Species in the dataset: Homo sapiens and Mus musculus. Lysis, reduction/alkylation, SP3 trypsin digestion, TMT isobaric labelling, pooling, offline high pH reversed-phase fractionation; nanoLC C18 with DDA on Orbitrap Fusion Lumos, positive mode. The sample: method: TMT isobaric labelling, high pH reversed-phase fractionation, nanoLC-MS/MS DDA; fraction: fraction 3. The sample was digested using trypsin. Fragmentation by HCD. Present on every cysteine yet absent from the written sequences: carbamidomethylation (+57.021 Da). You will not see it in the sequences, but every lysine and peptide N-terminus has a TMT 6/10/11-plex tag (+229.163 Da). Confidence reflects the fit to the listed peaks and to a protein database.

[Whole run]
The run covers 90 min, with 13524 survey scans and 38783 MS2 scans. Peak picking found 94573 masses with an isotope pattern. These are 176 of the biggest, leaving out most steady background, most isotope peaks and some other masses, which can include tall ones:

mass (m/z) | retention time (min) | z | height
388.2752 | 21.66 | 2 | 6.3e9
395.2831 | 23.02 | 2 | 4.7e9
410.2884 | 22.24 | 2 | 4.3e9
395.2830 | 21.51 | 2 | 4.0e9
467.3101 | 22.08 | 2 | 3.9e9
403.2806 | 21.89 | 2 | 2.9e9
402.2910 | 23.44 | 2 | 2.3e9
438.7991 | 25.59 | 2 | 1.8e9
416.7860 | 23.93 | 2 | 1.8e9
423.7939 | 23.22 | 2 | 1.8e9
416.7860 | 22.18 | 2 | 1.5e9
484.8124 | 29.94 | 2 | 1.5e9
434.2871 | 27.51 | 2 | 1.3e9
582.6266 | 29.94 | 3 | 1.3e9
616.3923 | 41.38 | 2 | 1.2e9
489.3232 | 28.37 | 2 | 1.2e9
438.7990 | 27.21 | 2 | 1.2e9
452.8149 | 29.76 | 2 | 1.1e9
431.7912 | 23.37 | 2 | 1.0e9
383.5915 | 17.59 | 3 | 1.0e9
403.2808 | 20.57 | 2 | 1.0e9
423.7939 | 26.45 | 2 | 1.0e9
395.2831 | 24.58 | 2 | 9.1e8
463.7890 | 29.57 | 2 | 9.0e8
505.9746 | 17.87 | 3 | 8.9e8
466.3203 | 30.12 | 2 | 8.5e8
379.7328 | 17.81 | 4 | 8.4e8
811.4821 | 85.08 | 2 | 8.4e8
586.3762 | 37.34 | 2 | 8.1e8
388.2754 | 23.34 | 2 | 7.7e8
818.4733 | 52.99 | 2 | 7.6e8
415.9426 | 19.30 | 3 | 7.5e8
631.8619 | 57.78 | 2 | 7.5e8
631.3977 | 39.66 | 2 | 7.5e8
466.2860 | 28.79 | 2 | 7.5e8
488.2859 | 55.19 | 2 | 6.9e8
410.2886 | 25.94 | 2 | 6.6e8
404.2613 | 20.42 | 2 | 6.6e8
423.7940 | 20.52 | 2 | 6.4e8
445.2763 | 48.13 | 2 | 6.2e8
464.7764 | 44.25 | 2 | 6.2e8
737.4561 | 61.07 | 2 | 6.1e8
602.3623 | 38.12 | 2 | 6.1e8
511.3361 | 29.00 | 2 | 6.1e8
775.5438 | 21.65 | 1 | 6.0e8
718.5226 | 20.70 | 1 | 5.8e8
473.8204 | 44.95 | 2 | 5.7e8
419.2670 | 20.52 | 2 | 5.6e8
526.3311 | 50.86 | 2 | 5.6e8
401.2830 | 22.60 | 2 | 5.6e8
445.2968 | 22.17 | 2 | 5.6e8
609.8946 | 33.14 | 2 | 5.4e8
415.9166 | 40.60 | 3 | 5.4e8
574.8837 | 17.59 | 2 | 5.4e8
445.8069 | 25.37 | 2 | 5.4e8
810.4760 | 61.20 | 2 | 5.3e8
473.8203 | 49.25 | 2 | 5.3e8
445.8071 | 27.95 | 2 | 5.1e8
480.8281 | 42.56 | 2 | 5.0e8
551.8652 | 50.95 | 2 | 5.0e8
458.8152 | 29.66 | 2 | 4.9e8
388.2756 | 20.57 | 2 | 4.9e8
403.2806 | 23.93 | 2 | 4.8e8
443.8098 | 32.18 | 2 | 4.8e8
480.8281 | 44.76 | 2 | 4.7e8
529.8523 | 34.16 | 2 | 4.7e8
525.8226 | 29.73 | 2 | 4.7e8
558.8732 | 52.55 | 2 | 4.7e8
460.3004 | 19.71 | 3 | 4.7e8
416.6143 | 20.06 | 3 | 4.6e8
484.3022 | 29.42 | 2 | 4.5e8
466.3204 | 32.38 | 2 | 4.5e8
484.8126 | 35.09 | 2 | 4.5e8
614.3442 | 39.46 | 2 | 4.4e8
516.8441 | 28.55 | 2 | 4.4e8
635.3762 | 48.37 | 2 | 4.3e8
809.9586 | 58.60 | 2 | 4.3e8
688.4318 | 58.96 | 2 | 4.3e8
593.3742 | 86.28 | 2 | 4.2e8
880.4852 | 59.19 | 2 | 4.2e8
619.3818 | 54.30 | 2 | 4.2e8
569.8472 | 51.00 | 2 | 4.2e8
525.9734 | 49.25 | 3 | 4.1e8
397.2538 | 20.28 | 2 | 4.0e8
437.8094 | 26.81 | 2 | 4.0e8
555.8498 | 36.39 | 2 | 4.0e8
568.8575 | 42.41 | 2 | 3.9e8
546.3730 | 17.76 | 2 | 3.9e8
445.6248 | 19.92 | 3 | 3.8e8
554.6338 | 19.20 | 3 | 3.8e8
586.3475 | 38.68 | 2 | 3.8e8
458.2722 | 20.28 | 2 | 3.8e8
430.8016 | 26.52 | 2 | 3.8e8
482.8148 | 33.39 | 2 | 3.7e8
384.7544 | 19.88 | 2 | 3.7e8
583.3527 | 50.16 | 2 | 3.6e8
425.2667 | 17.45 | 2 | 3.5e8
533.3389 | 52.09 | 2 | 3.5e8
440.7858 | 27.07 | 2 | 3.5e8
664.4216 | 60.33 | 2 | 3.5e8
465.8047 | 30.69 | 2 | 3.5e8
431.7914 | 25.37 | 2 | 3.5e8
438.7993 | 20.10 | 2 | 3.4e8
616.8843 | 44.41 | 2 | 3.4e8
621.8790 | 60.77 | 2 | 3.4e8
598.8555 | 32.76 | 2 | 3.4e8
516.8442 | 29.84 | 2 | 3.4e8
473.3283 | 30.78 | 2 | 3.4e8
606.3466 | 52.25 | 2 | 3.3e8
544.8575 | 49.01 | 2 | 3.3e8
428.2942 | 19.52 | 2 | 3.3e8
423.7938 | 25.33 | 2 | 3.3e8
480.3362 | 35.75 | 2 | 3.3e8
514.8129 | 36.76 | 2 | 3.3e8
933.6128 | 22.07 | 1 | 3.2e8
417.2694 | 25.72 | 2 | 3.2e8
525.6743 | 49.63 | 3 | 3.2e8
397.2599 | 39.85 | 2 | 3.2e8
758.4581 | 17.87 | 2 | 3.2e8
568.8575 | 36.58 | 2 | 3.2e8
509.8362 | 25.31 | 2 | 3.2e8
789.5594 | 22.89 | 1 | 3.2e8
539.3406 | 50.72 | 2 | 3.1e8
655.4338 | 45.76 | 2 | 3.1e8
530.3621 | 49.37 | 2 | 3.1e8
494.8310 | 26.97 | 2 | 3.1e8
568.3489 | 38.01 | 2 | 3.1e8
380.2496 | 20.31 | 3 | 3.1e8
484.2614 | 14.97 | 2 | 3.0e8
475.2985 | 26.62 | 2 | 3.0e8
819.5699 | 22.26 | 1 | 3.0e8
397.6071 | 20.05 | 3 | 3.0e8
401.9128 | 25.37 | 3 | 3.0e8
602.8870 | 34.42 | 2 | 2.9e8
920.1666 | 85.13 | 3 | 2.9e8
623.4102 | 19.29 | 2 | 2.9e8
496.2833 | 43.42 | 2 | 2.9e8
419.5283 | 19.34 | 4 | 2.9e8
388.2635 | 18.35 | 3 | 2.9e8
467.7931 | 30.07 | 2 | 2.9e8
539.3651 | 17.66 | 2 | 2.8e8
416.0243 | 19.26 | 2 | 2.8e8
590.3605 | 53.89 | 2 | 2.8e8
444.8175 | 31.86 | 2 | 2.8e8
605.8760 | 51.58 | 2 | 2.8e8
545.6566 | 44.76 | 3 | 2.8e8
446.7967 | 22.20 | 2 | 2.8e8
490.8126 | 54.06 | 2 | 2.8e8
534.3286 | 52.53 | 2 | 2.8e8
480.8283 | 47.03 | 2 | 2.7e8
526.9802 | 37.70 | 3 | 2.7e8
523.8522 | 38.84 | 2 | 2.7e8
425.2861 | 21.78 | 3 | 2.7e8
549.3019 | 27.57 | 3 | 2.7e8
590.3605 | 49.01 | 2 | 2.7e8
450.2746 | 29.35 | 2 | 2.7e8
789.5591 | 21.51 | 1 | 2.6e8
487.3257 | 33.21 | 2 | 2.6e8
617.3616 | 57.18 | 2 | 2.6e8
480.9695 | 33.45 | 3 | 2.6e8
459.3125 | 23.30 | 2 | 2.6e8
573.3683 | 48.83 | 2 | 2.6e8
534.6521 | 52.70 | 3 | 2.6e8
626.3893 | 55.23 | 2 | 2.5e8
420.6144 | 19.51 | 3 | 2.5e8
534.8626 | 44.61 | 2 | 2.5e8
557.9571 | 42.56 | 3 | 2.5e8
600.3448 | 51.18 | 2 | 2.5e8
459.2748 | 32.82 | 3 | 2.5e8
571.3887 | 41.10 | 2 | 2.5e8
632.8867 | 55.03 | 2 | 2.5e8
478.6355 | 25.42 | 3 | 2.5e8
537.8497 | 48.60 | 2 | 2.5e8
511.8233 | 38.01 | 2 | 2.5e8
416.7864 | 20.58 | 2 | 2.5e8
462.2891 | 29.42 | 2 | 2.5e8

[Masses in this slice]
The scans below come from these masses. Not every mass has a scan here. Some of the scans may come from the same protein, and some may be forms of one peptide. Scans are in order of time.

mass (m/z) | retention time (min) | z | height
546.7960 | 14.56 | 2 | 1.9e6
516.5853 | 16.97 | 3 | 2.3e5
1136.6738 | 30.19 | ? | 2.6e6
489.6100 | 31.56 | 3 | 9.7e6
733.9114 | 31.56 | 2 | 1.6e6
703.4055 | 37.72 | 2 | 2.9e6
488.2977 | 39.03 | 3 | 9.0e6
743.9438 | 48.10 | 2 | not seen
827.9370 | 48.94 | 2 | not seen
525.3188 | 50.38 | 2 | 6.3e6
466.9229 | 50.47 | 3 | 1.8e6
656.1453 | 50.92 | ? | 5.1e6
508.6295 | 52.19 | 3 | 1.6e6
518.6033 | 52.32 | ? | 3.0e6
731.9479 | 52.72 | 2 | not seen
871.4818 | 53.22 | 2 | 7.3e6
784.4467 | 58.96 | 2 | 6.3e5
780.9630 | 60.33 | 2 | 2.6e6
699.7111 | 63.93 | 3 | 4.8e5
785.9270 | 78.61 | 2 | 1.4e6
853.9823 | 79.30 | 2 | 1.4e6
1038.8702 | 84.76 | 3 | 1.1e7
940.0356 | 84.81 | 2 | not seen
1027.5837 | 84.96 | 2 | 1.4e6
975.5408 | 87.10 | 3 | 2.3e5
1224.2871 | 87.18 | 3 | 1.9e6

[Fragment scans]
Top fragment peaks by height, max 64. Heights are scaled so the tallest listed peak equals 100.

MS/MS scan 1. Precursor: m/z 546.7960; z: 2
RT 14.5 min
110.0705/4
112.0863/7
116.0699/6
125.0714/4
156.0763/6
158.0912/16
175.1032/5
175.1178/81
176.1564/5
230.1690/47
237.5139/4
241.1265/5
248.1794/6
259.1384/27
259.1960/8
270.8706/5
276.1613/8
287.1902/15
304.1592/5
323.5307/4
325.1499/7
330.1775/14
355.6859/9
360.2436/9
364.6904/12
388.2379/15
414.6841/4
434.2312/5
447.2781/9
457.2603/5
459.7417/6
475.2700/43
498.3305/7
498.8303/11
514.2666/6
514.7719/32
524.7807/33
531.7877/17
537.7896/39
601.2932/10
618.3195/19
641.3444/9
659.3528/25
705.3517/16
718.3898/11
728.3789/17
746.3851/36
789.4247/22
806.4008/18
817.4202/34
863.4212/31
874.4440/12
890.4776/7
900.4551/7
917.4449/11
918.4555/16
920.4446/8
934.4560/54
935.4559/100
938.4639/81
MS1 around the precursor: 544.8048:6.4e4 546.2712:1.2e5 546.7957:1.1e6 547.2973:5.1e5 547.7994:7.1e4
First choice: GTSPSSATR, 0.99
From: Nuclear pore complex protein Nup93 (Nup93, Q8BJ71)
Peak identities:
imm R-NH3	112.09
y1-NH3+	158.09
y1+	175.12
tag ion	230.17
y2-NH3+	259.14
a1+	259.20
y2+	276.16
b1+	287.19
y3-NH3+	330.18
a2+	360.24
b2+	388.24
y4+	434.23
a3+	447.28
b3-H2O+	457.26
b3+	475.27
parent-H2O++	537.79
y6-NH3+	601.29
y6+	618.32
b5-H2O+	641.34
b5+	659.35
y7+	705.35
a6+	718.39
b6-H2O+	728.38
b6+	746.39
a7+	789.42
y8+	806.40
b7+	817.42
a8+	890.48
b8-H2O+	900.46
b8+	918.46

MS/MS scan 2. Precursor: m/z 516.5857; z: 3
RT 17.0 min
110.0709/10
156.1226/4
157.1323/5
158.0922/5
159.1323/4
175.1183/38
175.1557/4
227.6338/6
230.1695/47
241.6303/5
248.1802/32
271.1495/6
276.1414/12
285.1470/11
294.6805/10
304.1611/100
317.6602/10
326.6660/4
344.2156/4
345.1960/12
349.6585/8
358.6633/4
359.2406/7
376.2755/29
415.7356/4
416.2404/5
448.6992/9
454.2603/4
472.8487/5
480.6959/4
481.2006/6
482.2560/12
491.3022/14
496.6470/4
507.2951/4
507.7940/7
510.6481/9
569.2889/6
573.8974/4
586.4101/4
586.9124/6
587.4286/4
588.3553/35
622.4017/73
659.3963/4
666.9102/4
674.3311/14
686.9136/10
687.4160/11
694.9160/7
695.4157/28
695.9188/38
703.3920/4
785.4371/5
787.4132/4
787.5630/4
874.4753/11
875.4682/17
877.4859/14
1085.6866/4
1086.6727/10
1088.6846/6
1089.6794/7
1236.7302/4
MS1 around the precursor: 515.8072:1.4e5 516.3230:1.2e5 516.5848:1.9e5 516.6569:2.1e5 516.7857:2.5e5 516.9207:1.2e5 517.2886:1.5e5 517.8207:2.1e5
First choice: DHSM(+15.99)EDPDK, 0.99
From: (E3-independent) E2 ubiquitin-conjugating enzyme UBE2O (Ube2o, Q6ZPJ3)
Peak identities:
imm H	110.07
tag ion	230.17
b2++	241.63
b3-H2O++	276.14
b3++	285.15
y3++	294.68
b1+	345.20
b4-H2O++	349.66
b4++	358.66
y1+	376.28
a2+	454.26
b6++	480.70
b2+	482.26
y2+	491.30
b3+	569.29
y3+	588.36

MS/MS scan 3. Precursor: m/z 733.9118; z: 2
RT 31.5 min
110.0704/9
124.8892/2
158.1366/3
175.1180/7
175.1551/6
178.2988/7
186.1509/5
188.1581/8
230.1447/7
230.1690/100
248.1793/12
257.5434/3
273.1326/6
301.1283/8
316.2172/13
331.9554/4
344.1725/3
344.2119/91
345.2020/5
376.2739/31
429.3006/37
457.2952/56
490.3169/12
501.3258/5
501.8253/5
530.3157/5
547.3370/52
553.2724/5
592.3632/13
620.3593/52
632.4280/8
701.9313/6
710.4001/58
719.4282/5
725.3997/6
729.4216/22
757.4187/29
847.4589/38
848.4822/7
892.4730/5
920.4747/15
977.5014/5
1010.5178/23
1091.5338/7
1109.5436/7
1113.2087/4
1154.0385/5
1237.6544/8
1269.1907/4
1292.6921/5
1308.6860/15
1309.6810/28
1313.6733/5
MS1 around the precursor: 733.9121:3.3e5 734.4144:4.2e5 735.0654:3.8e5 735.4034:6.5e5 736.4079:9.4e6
First choice: NIYHYGNK, 0.99
From: Lariat debranching enzyme (Dbr1, Q923B1)
Peak identities:
imm H	110.07
tag ion	230.17
int. YH-CO	273.13
int. YH	301.13
a1+	316.22
b1+	344.21
y1+	376.27
a2+	429.30
b2+	457.30
y2+	490.32
y3-NH3+	530.32
y3+	547.34
a3+	592.36
b3+	620.36
y4+	710.40
parent-NH3++	725.40
a4+	729.42
b4+	757.42
y5+	847.46
b5+	920.47
b6+	977.50
y6+	1010.52
b7+	1091.53

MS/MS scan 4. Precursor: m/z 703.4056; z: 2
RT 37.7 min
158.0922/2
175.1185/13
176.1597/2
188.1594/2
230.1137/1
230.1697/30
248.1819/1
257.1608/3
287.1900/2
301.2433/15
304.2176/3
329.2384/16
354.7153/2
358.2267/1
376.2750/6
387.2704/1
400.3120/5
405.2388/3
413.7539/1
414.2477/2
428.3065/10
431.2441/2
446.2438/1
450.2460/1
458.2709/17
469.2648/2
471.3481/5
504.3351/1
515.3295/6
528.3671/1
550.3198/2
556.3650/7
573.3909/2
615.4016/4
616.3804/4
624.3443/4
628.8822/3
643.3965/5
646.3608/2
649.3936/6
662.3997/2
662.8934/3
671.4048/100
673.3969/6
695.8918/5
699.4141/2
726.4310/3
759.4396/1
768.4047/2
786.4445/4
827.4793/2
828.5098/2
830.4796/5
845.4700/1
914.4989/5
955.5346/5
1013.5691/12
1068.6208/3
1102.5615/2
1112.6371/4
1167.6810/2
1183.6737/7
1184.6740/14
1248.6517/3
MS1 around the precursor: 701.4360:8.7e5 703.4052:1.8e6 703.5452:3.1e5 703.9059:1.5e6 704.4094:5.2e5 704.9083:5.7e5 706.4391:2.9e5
First choice: VVQSM(+15.99)TQLVR, 0.99
From: (E3-independent) E2 ubiquitin-conjugating enzyme UBE2O (Ube2o, Q6ZPJ3)
Peak identities:
y1-NH3+	158.09
y1+	175.12
tag ion	230.17
y2-NH3+	257.16
a1+	301.24
b1+	329.24
y3+	387.27
a2+	400.31
b2+	428.31
y4+	515.33
a3+	528.37
b3+	556.37
a4+	615.40
y5+	616.38
b4+	643.40
parent-CH4SO++	671.40
y6-CH4SO+	699.41
b5-CH4SO+	726.43
y7-CH4SO+	786.44
b6-CH4SO+	827.48
y8-CH4SO+	914.50
b7-CH4SO+	955.53
y9-CH4SO+	1013.57
b8-CH4SO+	1068.62

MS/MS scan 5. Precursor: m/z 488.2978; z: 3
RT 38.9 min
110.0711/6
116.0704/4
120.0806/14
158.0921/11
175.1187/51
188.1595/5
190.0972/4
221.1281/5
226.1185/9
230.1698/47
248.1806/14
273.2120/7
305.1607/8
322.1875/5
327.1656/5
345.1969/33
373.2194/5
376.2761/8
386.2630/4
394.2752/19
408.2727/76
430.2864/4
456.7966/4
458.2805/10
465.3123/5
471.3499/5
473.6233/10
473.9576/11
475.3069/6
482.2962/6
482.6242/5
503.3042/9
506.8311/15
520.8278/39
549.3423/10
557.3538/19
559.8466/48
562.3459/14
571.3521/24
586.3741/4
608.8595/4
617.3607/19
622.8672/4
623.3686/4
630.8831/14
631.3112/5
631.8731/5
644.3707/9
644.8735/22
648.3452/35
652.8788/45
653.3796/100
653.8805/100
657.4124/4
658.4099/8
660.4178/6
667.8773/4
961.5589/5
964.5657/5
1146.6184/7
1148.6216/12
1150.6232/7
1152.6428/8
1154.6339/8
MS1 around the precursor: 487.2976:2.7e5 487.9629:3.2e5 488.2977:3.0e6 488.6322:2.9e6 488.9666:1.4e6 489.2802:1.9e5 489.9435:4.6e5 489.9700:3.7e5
First choice: DLKPQTFR, 0.99
From: Integrator complex subunit 6 (Ints6, Q6PCM2)
Peak identities:
imm F	120.08
y1-NH3+	158.09
y1+	175.12
tag ion	230.17
y2-NH3+	305.16
y2+	322.19
int. PQT	327.17
b1+	345.20
b3++	408.27
a2+	430.29
b4++	456.80
b2+	458.28
parent-H2O+++	482.30
parent-NH3+++	482.62
y6++	503.30
b5++	520.83
y7++	559.85
b6-H2O++	562.35
b6++	571.35
y5+	648.35

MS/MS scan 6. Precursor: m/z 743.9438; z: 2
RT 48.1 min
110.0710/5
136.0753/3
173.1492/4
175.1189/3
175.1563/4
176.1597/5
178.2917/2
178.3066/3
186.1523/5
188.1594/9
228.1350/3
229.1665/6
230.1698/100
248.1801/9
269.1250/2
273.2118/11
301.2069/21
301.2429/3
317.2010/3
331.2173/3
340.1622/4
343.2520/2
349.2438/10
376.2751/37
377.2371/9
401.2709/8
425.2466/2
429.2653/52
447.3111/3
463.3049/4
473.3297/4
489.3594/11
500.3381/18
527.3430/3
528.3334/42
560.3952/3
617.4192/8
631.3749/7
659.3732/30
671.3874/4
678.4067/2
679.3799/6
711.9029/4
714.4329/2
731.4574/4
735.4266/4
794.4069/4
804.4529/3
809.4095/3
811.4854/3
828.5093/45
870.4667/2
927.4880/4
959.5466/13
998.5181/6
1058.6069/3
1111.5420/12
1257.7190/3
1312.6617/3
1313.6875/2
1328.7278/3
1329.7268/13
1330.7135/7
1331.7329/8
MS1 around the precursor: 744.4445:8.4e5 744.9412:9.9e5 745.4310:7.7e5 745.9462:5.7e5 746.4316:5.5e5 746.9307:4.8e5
First choice: AQVMPNGALK, 0.99
From: (E3-independent) E2 ubiquitin-conjugating enzyme UBE2O (Ube2o, Q6ZPJ3)
Peak identities:
int. QV	228.14
tag ion	230.17
int. PNG	269.13
a1+	273.21
b1+	301.21
int. PNGA	340.16
y1+	376.28
a2+	401.27
b2+	429.27
y2+	489.36
a3+	500.34
b3+	528.33
y3+	560.40
y4+	617.42
a4+	631.37
b4+	659.37
y5-NH3+	714.43
y5+	731.46
parent-NH3++	735.43
y6-NH3+	811.49
y6+	828.51
b6+	870.47
b7+	927.49
y7+	959.55
b8+	998.52
y8+	1058.61

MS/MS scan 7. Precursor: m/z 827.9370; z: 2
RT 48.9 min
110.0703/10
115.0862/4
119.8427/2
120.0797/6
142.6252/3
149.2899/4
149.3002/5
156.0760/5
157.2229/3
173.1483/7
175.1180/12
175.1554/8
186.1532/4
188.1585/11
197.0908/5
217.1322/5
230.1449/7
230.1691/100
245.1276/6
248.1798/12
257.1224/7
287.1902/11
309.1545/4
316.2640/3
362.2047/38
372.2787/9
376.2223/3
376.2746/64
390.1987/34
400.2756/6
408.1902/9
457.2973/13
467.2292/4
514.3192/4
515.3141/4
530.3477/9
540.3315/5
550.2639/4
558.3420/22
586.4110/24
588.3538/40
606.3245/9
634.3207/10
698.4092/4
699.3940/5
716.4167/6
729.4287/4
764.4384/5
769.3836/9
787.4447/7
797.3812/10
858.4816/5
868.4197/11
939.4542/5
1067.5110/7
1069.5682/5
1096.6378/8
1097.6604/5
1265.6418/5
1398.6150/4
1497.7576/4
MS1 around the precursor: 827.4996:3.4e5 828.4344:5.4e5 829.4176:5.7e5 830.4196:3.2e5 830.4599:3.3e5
First choice: CPFYAAQPDK, 0.99
From: Heme oxygenase 2 (Hmox2, O70252)
Peak identities:
imm F	120.08
tag ion	230.17
a1+	362.20
y1+	376.27
b1+	390.20
int. PFY	408.19
int. PFYAA	550.26
y3+	588.35
a3+	606.32
b3+	634.32
y4-H2O+	698.41
y4-NH3+	699.39
y4+	716.42
a4+	769.38
y5+	787.44
b4+	797.38
y6+	858.48
b5+	868.42
b6+	939.45
b7+	1067.51

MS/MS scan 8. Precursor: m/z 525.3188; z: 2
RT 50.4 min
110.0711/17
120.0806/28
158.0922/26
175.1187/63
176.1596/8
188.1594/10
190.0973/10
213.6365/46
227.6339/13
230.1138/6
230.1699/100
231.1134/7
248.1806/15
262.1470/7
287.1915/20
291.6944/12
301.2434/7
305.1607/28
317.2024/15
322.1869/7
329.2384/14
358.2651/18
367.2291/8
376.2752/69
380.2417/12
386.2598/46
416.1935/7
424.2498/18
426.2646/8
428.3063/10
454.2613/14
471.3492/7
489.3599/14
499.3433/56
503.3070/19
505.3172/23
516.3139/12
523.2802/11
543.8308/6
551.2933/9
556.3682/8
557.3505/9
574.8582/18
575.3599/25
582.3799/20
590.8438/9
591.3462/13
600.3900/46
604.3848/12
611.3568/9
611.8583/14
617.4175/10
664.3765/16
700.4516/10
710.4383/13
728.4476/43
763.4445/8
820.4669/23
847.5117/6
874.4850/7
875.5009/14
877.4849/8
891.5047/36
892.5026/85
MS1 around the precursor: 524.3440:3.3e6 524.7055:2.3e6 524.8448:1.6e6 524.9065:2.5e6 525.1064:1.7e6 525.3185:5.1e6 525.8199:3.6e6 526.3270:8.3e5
First choice: GVLTQFR, 0.99
From: (E3-independent) E2 ubiquitin-conjugating enzyme UBE2O (Ube2o, Q6ZPJ3)
Peak identities:
imm F	120.08
y1-NH3+	158.09
y1+	175.12
tag ion	230.17
b1+	287.19
y2-NH3+	305.16
y2+	322.19
a2+	358.27
b2+	386.26
a3+	471.35
b3+	499.34
parent-H2O++	516.31
y4+	551.29
b4-H2O+	582.38
b4+	600.39
y5+	664.38
a5+	700.45
b5-H2O+	710.44
b5+	728.45
y6+	763.44

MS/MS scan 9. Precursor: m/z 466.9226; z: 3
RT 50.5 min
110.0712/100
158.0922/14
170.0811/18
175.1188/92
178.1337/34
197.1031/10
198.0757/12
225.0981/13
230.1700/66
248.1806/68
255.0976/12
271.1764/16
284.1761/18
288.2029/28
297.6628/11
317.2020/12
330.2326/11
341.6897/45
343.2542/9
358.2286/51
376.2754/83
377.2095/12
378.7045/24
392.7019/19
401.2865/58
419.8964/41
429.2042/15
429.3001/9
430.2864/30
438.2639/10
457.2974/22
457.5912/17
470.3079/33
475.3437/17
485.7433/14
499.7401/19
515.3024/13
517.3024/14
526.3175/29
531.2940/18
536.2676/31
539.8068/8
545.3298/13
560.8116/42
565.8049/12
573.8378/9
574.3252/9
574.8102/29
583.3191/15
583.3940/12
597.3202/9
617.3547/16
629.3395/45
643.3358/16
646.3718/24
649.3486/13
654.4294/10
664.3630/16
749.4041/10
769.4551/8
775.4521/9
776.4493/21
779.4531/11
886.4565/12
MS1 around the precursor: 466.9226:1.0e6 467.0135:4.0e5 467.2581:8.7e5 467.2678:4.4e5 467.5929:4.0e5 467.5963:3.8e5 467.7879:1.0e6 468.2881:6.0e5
First choice: unidentified

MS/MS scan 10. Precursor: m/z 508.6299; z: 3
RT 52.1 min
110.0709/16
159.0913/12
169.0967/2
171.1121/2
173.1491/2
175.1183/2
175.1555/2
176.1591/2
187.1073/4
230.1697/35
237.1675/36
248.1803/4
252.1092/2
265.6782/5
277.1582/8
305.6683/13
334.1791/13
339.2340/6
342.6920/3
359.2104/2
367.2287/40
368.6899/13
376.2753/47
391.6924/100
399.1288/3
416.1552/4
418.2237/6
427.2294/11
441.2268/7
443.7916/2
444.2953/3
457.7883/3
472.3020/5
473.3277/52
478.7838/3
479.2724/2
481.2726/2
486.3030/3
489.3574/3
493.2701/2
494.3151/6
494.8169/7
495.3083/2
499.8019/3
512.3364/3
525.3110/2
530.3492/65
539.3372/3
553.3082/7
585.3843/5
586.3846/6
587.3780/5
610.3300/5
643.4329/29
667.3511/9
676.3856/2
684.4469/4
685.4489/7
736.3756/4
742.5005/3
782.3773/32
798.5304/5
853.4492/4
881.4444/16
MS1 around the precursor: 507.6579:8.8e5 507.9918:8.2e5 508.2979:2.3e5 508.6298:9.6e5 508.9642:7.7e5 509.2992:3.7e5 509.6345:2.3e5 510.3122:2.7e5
First choice: HWGGN(+0.98)VLGPK, 0.99
From: Large ribosomal subunit protein eL8 (Rpl7a, P12970)
Peak identities:
imm H	110.07
imm W	159.09
int. LG	171.11
tag ion	230.17
y2++	237.17
y3++	265.68
b2++	277.16
b3++	305.67
b4++	334.18
a1+	339.23
b1+	367.23
y1+	376.28
b5++	391.69
int. WGGN(+0.98)	416.16
b6++	441.23
y2+	473.33
y3-H2O+	512.34
a2+	525.31
y3+	530.35
b2+	553.31
b3+	610.33
y4+	643.43
b4+	667.35
y5+	742.50
b5+	782.38
a6+	853.45
b6+	881.44

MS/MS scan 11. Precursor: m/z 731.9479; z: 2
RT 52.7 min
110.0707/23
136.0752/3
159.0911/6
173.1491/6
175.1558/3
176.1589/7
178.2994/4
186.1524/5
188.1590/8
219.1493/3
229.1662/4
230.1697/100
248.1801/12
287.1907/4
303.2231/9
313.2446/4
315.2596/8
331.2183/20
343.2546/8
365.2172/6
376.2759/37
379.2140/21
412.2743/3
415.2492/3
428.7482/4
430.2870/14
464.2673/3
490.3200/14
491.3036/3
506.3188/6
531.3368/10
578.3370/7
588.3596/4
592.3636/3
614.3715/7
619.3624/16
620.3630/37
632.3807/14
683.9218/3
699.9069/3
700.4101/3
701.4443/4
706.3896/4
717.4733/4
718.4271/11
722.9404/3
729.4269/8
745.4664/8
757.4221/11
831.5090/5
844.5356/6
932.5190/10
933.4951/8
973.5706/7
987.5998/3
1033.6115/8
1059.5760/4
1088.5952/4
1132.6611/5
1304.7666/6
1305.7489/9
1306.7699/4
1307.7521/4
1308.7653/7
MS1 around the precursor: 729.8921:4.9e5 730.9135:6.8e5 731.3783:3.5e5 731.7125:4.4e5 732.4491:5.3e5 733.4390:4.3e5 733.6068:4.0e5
First choice: TVTTLVENK, 0.99
From: Large ribosomal subunit protein eL8 (Rpl7a, P12970)
Peak identities:
tag ion	230.17
a1+	303.22
b1+	331.22
y1+	376.28
b2-H2O+	412.27
b2+	430.29
y2+	490.32
b3+	531.34
b4-H2O+	614.37
y3+	619.36
b4+	632.38
a5+	717.47
y4+	718.43
parent-H2O++	722.94
b5+	745.47
y5+	831.51
b6+	844.54
b7+	973.57
y7+	1033.61

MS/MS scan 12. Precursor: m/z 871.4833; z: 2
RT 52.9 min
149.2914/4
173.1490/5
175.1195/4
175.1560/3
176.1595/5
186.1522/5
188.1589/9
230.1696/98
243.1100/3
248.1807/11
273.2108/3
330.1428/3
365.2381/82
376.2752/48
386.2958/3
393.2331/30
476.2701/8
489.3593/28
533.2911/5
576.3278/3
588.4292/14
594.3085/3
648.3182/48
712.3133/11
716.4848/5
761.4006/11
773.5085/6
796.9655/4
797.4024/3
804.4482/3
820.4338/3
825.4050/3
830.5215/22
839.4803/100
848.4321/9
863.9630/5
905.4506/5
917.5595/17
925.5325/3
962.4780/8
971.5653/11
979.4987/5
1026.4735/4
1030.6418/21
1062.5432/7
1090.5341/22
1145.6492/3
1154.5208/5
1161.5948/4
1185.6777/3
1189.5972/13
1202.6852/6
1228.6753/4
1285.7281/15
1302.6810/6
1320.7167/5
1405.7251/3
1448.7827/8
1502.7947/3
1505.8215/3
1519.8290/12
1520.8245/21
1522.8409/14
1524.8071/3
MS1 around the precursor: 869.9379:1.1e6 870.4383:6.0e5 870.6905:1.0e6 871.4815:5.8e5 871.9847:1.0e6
First choice: YM(+15.99)GDLSGGQVLK, 0.99
From: Heme oxygenase 2 (Hmox2, O70252)
Peak identities:
tag ion	230.17
int. GGQ	243.11
int. SGGQ	330.14
a1+	365.24
y1+	376.28
b1+	393.23
b2-CH4SO+	476.27
y2+	489.36
b3-CH4SO+	533.29
y3+	588.43
b4-CH4SO+	648.32
b4+	712.31
y4+	716.48
b5-CH4SO+	761.40
y5+	773.51
a5+	797.40
b5+	825.41
y6+	830.52
parent-CH4SO++	839.48
b6-CH4SO+	848.43
b7-CH4SO+	905.45
y7+	917.56
b8-CH4SO+	962.48
b8+	1026.47
y8+	1030.64
b9-CH4SO+	1090.53
b9+	1154.52
y10-NH3+	1185.68
b10-CH4SO+	1189.60
y10+	1202.69
y11-CH4SO+	1285.73
b11-CH4SO+	1302.68

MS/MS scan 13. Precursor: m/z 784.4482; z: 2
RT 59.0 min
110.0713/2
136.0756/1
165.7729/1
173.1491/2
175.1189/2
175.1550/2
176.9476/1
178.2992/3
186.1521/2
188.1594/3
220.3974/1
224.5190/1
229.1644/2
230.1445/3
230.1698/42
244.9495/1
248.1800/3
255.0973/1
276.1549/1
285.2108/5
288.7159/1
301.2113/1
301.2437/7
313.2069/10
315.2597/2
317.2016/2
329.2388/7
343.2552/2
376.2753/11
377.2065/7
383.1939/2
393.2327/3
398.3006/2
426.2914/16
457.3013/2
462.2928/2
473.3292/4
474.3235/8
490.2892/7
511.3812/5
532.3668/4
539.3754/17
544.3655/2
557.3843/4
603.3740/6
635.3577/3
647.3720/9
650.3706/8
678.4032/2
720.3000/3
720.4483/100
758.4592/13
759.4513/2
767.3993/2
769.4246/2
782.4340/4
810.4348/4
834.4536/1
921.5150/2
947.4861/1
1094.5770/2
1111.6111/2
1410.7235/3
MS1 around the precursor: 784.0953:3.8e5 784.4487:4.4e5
First choice: VQW(+3.99)YPEGVK, 0.90
From: (E3-independent) E2 ubiquitin-conjugating enzyme UBE2O (Ube2o, Q6ZPJ3)
Peak identities:
imm Y	136.08
tag ion	230.17
a1+	301.24
b1+	329.24
y1+	376.28
b2+	457.30
y3+	532.37
b3+	647.37
y5+	758.46
b4+	810.43
y6+	921.52
y7-NH3+	1094.58
y7+	1111.61

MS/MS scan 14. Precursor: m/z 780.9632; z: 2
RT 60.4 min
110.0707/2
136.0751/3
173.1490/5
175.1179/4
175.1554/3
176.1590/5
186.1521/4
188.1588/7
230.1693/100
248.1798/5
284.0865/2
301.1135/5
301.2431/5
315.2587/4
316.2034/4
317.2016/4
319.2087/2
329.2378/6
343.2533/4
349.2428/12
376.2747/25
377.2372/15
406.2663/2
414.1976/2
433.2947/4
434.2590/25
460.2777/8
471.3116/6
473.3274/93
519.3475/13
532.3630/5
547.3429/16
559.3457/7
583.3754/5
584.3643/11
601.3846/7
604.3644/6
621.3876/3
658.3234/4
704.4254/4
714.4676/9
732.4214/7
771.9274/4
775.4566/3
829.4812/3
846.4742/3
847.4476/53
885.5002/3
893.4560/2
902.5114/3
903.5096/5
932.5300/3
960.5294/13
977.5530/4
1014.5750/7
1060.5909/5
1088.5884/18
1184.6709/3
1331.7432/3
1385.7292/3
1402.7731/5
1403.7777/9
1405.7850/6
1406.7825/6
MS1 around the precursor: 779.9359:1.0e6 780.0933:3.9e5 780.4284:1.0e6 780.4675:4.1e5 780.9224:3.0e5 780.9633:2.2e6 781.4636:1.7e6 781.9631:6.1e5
First choice: FGIGQDIQPK, 0.99
From: Large ribosomal subunit protein eL8 (Rpl7a, P12970)
Peak identities:
tag ion	230.17
int. GQD	301.11
a1+	349.24
y1+	376.27
b1+	377.24
a2+	406.27
int. IGQD	414.20
b2+	434.26
y2+	473.33
a3+	519.35
b3+	547.34
y3-H2O+	583.38
y3-NH3+	584.36
y3+	601.38
b4+	604.36
a5+	704.43
y4+	714.47
b5+	732.42
b6+	847.45
b7+	960.53
y7+	1014.58
a8+	1060.59
b8+	1088.59
y9+	1184.67

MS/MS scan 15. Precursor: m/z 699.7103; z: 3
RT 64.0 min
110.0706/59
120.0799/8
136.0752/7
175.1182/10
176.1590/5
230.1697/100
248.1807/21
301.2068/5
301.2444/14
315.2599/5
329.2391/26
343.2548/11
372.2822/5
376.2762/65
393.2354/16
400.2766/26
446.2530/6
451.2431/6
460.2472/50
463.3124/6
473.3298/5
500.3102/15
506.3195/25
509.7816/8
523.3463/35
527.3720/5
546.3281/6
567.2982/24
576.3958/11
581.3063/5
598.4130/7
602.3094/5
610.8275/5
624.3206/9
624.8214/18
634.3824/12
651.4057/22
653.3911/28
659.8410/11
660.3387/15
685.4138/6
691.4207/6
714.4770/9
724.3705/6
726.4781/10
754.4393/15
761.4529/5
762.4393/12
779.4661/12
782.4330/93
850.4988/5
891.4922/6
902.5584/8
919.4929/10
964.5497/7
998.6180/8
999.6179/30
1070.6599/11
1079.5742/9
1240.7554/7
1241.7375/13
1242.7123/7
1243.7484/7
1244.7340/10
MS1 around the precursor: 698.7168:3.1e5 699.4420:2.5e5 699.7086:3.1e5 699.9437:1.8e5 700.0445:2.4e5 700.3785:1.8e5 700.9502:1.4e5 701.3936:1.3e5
First choice: YLFEHVDNAQQFK, 0.99
From: Heme oxygenase 2 (Hmox2, O70252)
Peak identities:
imm H	110.07
imm F	120.08
imm Y	136.08
tag ion	230.17
y1+	376.28
b1+	393.24
b5-H2O++	451.24
b5++	460.25
b2+	506.32
b6++	509.78
y2+	523.35
b7++	567.30
y8-NH3++	581.31
b8++	624.32
y3-NH3+	634.38
y3+	651.41
b3+	653.39
b9++	659.84
b9++ M+1	660.34
a4+	754.44
y4-H2O+	761.45
y4-NH3+	762.44
y4+	779.47
b4+	782.43
y5+	850.50
a5+	891.49
b5+	919.49
y6+	964.55
y7+	1079.57

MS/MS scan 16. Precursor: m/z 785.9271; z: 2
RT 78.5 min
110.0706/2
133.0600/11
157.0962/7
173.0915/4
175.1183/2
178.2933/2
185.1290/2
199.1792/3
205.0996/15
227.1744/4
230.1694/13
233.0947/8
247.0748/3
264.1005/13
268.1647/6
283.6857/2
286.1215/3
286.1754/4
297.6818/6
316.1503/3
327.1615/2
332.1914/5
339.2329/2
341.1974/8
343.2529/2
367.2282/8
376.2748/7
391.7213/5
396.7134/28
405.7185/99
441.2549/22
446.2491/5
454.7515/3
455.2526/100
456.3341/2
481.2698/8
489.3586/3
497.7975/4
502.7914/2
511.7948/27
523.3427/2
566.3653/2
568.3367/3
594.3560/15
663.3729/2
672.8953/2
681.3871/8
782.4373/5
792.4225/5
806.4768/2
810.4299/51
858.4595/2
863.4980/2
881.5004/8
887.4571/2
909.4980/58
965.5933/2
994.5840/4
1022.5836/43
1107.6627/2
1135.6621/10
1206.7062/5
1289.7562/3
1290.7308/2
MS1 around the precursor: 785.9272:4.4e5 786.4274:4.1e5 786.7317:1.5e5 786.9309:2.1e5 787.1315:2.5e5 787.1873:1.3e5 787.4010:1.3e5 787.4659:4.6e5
First choice: HNLSEVLLATMN, 0.99
From: Nuclear pore complex protein Nup93 (Nup93, Q8BJ71)
Peak identities:
imm H	110.07
y1+	133.06
int. AT	173.09
int. LA	185.13
int. LL-CO	199.18
int. TM-CO	205.10
int. LL	227.17
tag ion	230.17
int. TM	233.09
y2-NH3+	247.07
y2+	264.10
int. LAT-H2O	268.16
int. LAT	286.18
int. SEV	316.15
a1+	339.23
b1+	367.23
b6-H2O++	446.25
b6++	455.25
b2+	481.27
b7-H2O++	502.79
b7++	511.79
a3+	566.37
b8++	568.34
b3+	594.36
b4-H2O+	663.37
b4+	681.39
a5+	782.44
b5-H2O+	792.42
b5+	810.43
a6+	881.50
b6+	909.50
a7+	994.58
b7+	1022.58
b8+	1135.66
b9+	1206.71
b10-NH3+	1290.73

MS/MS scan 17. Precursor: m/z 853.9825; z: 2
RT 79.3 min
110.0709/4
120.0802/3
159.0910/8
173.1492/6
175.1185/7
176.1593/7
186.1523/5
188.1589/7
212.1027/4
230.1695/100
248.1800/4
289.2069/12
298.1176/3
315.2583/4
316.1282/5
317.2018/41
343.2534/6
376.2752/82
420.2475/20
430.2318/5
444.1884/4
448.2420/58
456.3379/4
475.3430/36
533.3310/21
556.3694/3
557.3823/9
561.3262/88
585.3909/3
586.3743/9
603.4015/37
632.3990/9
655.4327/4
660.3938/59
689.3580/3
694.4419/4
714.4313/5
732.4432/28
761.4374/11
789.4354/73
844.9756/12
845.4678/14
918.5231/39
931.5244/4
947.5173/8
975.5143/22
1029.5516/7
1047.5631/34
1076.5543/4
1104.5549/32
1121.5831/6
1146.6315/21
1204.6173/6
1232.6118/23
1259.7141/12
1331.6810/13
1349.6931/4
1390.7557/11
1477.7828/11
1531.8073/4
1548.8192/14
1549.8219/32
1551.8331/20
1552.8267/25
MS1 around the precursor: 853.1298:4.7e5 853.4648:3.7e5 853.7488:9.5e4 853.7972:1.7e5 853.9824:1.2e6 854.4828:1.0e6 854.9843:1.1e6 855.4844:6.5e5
First choice: SMLVEWEQVK, 0.99
From: Nuclear pore complex protein Nup93 (Nup93, Q8BJ71)
Peak identities:
imm W	159.09
tag ion	230.17
a1+	289.21
int. EW-H2O	298.12
int. EW	316.13
b1+	317.20
y1+	376.28
a2+	420.25
b2-H2O+	430.23
int. WEQ	444.19
b2+	448.24
y2+	475.34
a3+	533.33
b3+	561.33
y3-H2O+	585.39
y3-NH3+	586.37
y3+	603.40
a4+	632.40
b4+	660.39
y4-H2O+	714.43
y4+	732.44
a5+	761.44
b5+	789.44
parent-H2O++	844.98
parent-NH3++	845.47
y5+	918.52
a6+	947.52
b6+	975.51
y6-H2O+	1029.55
y6+	1047.56
a7+	1076.55
b7+	1104.55
y7+	1146.63
a8+	1204.62
b8+	1232.61
y8+	1259.71
b9+	1331.68
y9+	1390.76

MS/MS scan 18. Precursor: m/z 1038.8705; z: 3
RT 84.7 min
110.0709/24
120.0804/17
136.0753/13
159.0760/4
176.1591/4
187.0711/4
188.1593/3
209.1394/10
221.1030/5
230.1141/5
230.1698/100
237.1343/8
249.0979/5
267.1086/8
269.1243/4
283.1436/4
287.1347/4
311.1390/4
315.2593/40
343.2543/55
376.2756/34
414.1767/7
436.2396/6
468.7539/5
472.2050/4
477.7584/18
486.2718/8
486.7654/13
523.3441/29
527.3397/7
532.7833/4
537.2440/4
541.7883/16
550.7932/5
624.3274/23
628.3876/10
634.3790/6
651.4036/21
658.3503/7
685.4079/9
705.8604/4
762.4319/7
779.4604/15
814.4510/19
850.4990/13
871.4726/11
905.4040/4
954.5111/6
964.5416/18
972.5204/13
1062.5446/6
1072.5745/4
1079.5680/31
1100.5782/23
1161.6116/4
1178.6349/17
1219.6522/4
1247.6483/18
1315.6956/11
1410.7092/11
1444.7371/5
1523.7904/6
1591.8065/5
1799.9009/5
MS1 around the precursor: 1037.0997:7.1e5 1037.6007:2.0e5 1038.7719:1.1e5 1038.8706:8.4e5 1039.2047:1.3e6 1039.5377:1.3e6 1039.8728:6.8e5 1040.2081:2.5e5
Relative to scan 15, this peptide measures about 1017.48 Da heavier. Shared peaks include scan 15's y1+, y2+, y3+, y4+, y5+, y6+ and y7+. Shifted by that mass: scan 15's b1+ to 1410.71 (b11+ here), b2+ to 1523.79 (b12+ here), b4+ to 1799.90 (b14+ here).
First choice: LPSTGEGTQFYLFEHVDNAQQFK, 0.99
From: Heme oxygenase 2 (Hmox2, O70252)
Peak identities:
imm H	110.07
imm F	120.08
imm Y	136.08
int. TG	159.08
int. GE	187.07
int. HV-CO	209.14
int. TQ	230.11
tag ion	230.17
int. HV	237.13
int. EH-H2O	249.10
int. EH	267.11
int. GTQ-H2O	269.12
int. FY-CO	283.14
int. GTQ	287.13
int. FY	311.14
a1+	315.26
b1+	343.25
y1+	376.28
int. FEH	414.18
int. PSTGE	472.21
y2+	523.34
b3+	527.34
b4+	628.39
y3-NH3+	634.38
y3+	651.40
y9++	658.35
b5+	685.41
y4-NH3+	762.43
y4+	779.46
b6+	814.45
y5+	850.50
b7+	871.47
b8-H2O+	954.51
y6+	964.54
b8+	972.52
y7-NH3+	1062.54
y7+	1079.57
b9+	1100.58
y8-NH3+	1161.61
y8+	1178.63
a10+	1219.65
b10+	1247.65
y9+	1315.70
b11+	1410.71
y10+	1444.74
b12+	1523.79
y11+	1591.81
b14+	1799.90

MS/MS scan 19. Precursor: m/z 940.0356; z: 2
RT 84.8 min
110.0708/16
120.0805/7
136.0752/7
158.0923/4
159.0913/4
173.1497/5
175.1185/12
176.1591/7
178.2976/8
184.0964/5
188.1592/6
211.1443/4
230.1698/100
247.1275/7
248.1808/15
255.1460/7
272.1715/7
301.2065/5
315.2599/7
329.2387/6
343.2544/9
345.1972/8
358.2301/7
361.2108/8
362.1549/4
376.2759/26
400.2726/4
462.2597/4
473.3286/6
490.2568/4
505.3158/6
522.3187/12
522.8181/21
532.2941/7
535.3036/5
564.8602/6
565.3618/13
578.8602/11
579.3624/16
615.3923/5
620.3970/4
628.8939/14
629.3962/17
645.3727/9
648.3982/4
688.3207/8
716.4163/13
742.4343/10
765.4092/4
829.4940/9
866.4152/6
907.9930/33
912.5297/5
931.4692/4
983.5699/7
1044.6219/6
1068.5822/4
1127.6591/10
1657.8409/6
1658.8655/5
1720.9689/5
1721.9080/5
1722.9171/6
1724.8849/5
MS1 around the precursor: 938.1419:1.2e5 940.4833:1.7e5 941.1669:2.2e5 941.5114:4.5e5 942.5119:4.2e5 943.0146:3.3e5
First choice: GASSIAITALMEEK, 0.99
From: E3 ubiquitin-protein ligase RBBP6 (Rbbp6, P97868)
Peak identities:
tag ion	230.17
b2+	358.23
y1+	376.28
y2+	505.32
b4+	532.29
b5+	645.37
b6+	716.42
y4+	765.41
b7+	829.49
b8-H2O+	912.53
b9-H2O+	983.57

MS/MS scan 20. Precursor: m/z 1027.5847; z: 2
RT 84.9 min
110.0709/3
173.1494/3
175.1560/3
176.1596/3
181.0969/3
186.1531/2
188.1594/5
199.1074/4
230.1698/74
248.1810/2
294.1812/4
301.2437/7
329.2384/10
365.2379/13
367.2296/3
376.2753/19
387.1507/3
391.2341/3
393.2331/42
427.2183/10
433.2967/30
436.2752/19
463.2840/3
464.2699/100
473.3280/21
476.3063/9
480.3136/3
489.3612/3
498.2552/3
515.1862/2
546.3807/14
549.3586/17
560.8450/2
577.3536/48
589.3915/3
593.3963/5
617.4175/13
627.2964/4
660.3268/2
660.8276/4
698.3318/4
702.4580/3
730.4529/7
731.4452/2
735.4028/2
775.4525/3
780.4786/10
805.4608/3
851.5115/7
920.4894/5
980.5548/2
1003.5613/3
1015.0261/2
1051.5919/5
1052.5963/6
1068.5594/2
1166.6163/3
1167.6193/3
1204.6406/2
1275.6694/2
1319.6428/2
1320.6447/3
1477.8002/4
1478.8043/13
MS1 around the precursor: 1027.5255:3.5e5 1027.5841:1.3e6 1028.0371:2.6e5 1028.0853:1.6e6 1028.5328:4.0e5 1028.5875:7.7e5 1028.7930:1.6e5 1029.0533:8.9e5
First choice: YAIPTIDAEAYAIGK, 0.99
From: E3 ubiquitin-protein ligase RBBP6 (Rbbp6, P97868)
Peak identities:
int. PT-H2O	181.10
int. PT	199.11
tag ion	230.17
a1+	365.24
y1+	376.28
int. DAEA	387.15
b1+	393.23
int. PTID	427.22
y2+	433.30
a2+	436.28
b2+	464.27
int. PTIDA	498.26
y3+	546.38
a3+	549.36
b3+	577.35
y4+	617.42
int. PTIDAE	627.30
b5+	775.45
y5+	780.48
y6+	851.51
y7+	980.55
b7+	1003.56
y8+	1051.59
y8+ M+1	1052.60
y9+	1166.62
y9+ M+1	1167.62
y12+	1477.80

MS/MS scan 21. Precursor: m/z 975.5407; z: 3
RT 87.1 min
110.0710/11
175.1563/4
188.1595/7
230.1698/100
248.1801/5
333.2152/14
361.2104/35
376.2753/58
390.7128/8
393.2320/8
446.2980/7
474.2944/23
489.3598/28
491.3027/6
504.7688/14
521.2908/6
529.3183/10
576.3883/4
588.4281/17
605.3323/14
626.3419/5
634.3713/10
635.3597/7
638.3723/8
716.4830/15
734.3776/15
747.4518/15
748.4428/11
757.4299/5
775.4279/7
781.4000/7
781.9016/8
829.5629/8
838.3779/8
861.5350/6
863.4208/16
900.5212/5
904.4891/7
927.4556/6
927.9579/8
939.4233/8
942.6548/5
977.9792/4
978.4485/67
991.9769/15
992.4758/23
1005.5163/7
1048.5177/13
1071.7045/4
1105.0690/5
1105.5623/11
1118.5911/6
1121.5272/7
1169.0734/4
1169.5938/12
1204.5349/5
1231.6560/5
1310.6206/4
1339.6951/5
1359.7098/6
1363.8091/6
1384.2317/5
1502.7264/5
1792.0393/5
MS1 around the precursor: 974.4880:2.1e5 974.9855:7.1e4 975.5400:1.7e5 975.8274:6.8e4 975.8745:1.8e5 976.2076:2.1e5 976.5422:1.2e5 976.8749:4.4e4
First choice: MLMEEDPEKYEELLQVIK, 0.99
From: NADPH-dependent 3-demethoxyubiquinone 3-hydroxylase, mitochondrial (Coq7, P97478)
Peak identities:
tag ion	230.17
a1+	333.22
b1+	361.21
y1+	376.28
a2+	446.30
b2+	474.29
y2+	489.36
y3+	588.43
b3+	605.33
y4+	716.48
b4+	734.38
b9++	781.40
b9++ M+1	781.90
y5+	829.56
b5+	863.42
b11++	927.46
b11++ M+1	927.96
y6+	942.65
b6+	978.45
b12++	991.98
b12++ M+1	992.48
b13++	1048.52
y7+	1071.70
b14++	1105.07
b14++ M+1	1105.56
b8+	1204.53
y9+	1363.81

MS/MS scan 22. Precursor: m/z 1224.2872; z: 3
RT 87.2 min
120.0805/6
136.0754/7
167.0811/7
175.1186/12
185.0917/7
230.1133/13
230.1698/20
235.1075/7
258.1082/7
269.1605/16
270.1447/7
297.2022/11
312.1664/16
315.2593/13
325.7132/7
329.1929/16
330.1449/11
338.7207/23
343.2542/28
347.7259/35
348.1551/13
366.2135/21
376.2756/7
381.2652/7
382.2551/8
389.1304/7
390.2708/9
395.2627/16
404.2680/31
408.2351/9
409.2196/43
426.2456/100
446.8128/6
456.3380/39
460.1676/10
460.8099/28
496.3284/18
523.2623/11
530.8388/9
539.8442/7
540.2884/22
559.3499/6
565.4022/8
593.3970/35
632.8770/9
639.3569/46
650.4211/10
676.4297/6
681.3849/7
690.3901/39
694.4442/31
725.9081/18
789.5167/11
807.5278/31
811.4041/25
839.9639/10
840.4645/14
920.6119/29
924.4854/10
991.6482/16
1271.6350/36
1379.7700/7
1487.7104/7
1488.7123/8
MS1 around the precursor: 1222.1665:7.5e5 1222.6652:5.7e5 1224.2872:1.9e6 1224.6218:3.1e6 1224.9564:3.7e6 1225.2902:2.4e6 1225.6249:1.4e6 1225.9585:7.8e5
First choice: ILHTLLASGEDALDFTQESEPSYIGDVNPPGR, 0.99
From: Nuclear pore complex protein Nup93 (Nup93, Q8BJ71)
Peak identities:
imm F	120.08
imm Y	136.08
int. PS-H2O	167.08
y1+	175.12
int. PS	185.09
int. TQ	230.11
tag ion	230.17
int. QE	258.11
b3++	297.20
y3-NH3+	312.17
a1+	315.26
y3+	329.19
int. PSY-H2O	330.14
b4-H2O++	338.72
b1+	343.25
b4++	347.73
int. PSY	348.16
int. SGED	389.13
b5-H2O++	395.26
b5++	404.27
y4-H2O+	408.24
y4-NH3+	409.22
y4+	426.25
b2+	456.34
b6++	460.81
b7++	496.33
y5-NH3+	523.26
b8-H2O++	530.84
b8++	539.84
y5+	540.29
b9-H2O++	559.35
a3+	565.40
b3+	593.40
b10++	632.88
y6+	639.36
b4-H2O+	676.43
b11-H2O++	681.38
b11++	690.39
b4+	694.44
b12++	725.91
b5-H2O+	789.52
b5+	807.53
y8+	811.40
b14++	839.96
b14++ M+1	840.46
b6+	920.61
y9+	924.49
b7+	991.65
y12+	1271.64
b11+	1379.77
y14+	1487.71
y14+ M+1	1488.71

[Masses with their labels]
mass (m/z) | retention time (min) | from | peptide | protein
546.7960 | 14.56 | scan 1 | GTSPSSATR | Nup93
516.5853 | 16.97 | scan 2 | DHSM(+15.99)EDPDK | Ube2o
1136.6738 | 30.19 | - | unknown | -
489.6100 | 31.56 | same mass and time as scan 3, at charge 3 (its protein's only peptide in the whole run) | NIYHYGNK | Dbr1 (rests on one peptide)
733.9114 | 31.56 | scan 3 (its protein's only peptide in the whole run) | NIYHYGNK | Dbr1 (rests on one peptide)
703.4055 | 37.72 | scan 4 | VVQSM(+15.99)TQLVR | Ube2o
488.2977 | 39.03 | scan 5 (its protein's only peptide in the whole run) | DLKPQTFR | Ints6 (rests on one peptide)
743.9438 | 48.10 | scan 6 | AQVMPNGALK | Ube2o
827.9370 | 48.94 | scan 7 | CPFYAAQPDK | Hmox2
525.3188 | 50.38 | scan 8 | GVLTQFR | Ube2o
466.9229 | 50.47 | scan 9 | unknown | -
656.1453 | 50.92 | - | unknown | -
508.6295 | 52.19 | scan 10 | HWGGN(+0.98)VLGPK | Rpl7a
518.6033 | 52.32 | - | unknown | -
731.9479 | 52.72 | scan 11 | TVTTLVENK | Rpl7a
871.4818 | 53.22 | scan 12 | YM(+15.99)GDLSGGQVLK | Hmox2
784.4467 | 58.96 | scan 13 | VQW(+3.99)YPEGVK | Ube2o
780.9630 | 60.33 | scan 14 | FGIGQDIQPK | Rpl7a
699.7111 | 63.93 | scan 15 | YLFEHVDNAQQFK | Hmox2
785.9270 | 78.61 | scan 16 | HNLSEVLLATMN | Nup93
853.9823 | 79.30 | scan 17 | SMLVEWEQVK | Nup93
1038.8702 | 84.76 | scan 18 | LPSTGEGTQFYLFEHVDNAQQFK | Hmox2
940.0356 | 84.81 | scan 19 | GASSIAITALMEEK | Rbbp6
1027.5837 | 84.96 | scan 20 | YAIPTIDAEAYAIGK | Rbbp6
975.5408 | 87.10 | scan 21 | MLMEEDPEKYEELLQVIK | Coq7
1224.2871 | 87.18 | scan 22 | ILHTLLASGEDALDFTQESEPSYIGDVNPPGR | Nup93

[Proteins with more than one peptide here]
- Scans 1, 16, 17 and 22: 4 peptides of Nuclear pore complex protein Nup93 (Nup93, Q8BJ71). These scans cover residues 132-141, 144-175, 743-754 and 765-773 of its 819 residues.
- Scans 2, 4, 6, 8 and 13: 5 peptides of (E3-independent) E2 ubiquitin-conjugating enzyme UBE2O (Ube2o, Q6ZPJ3). These scans cover residues 119-127, 404-412, 1105-1114, 1152-1161 and 1267-1273 of its 1288 residues.
- Scans 7, 12, 15 and 18: 4 peptides of Heme oxygenase 2 (Hmox2, O70252). These scans cover residues 156-167, 176-198 and 264-273 of its 315 residues.
- Scans 10, 11 and 14: 3 peptides of Large ribosomal subunit protein eL8 (Rpl7a, P12970). These scans cover residues 39-48, 142-150 and 236-245 of its 266 residues.
- Scans 19 and 20: 2 peptides of E3 ubiquitin-protein ligase RBBP6 (Rbbp6, P97868). These scans cover residues 219-233 and 450-463 of its 1790 residues.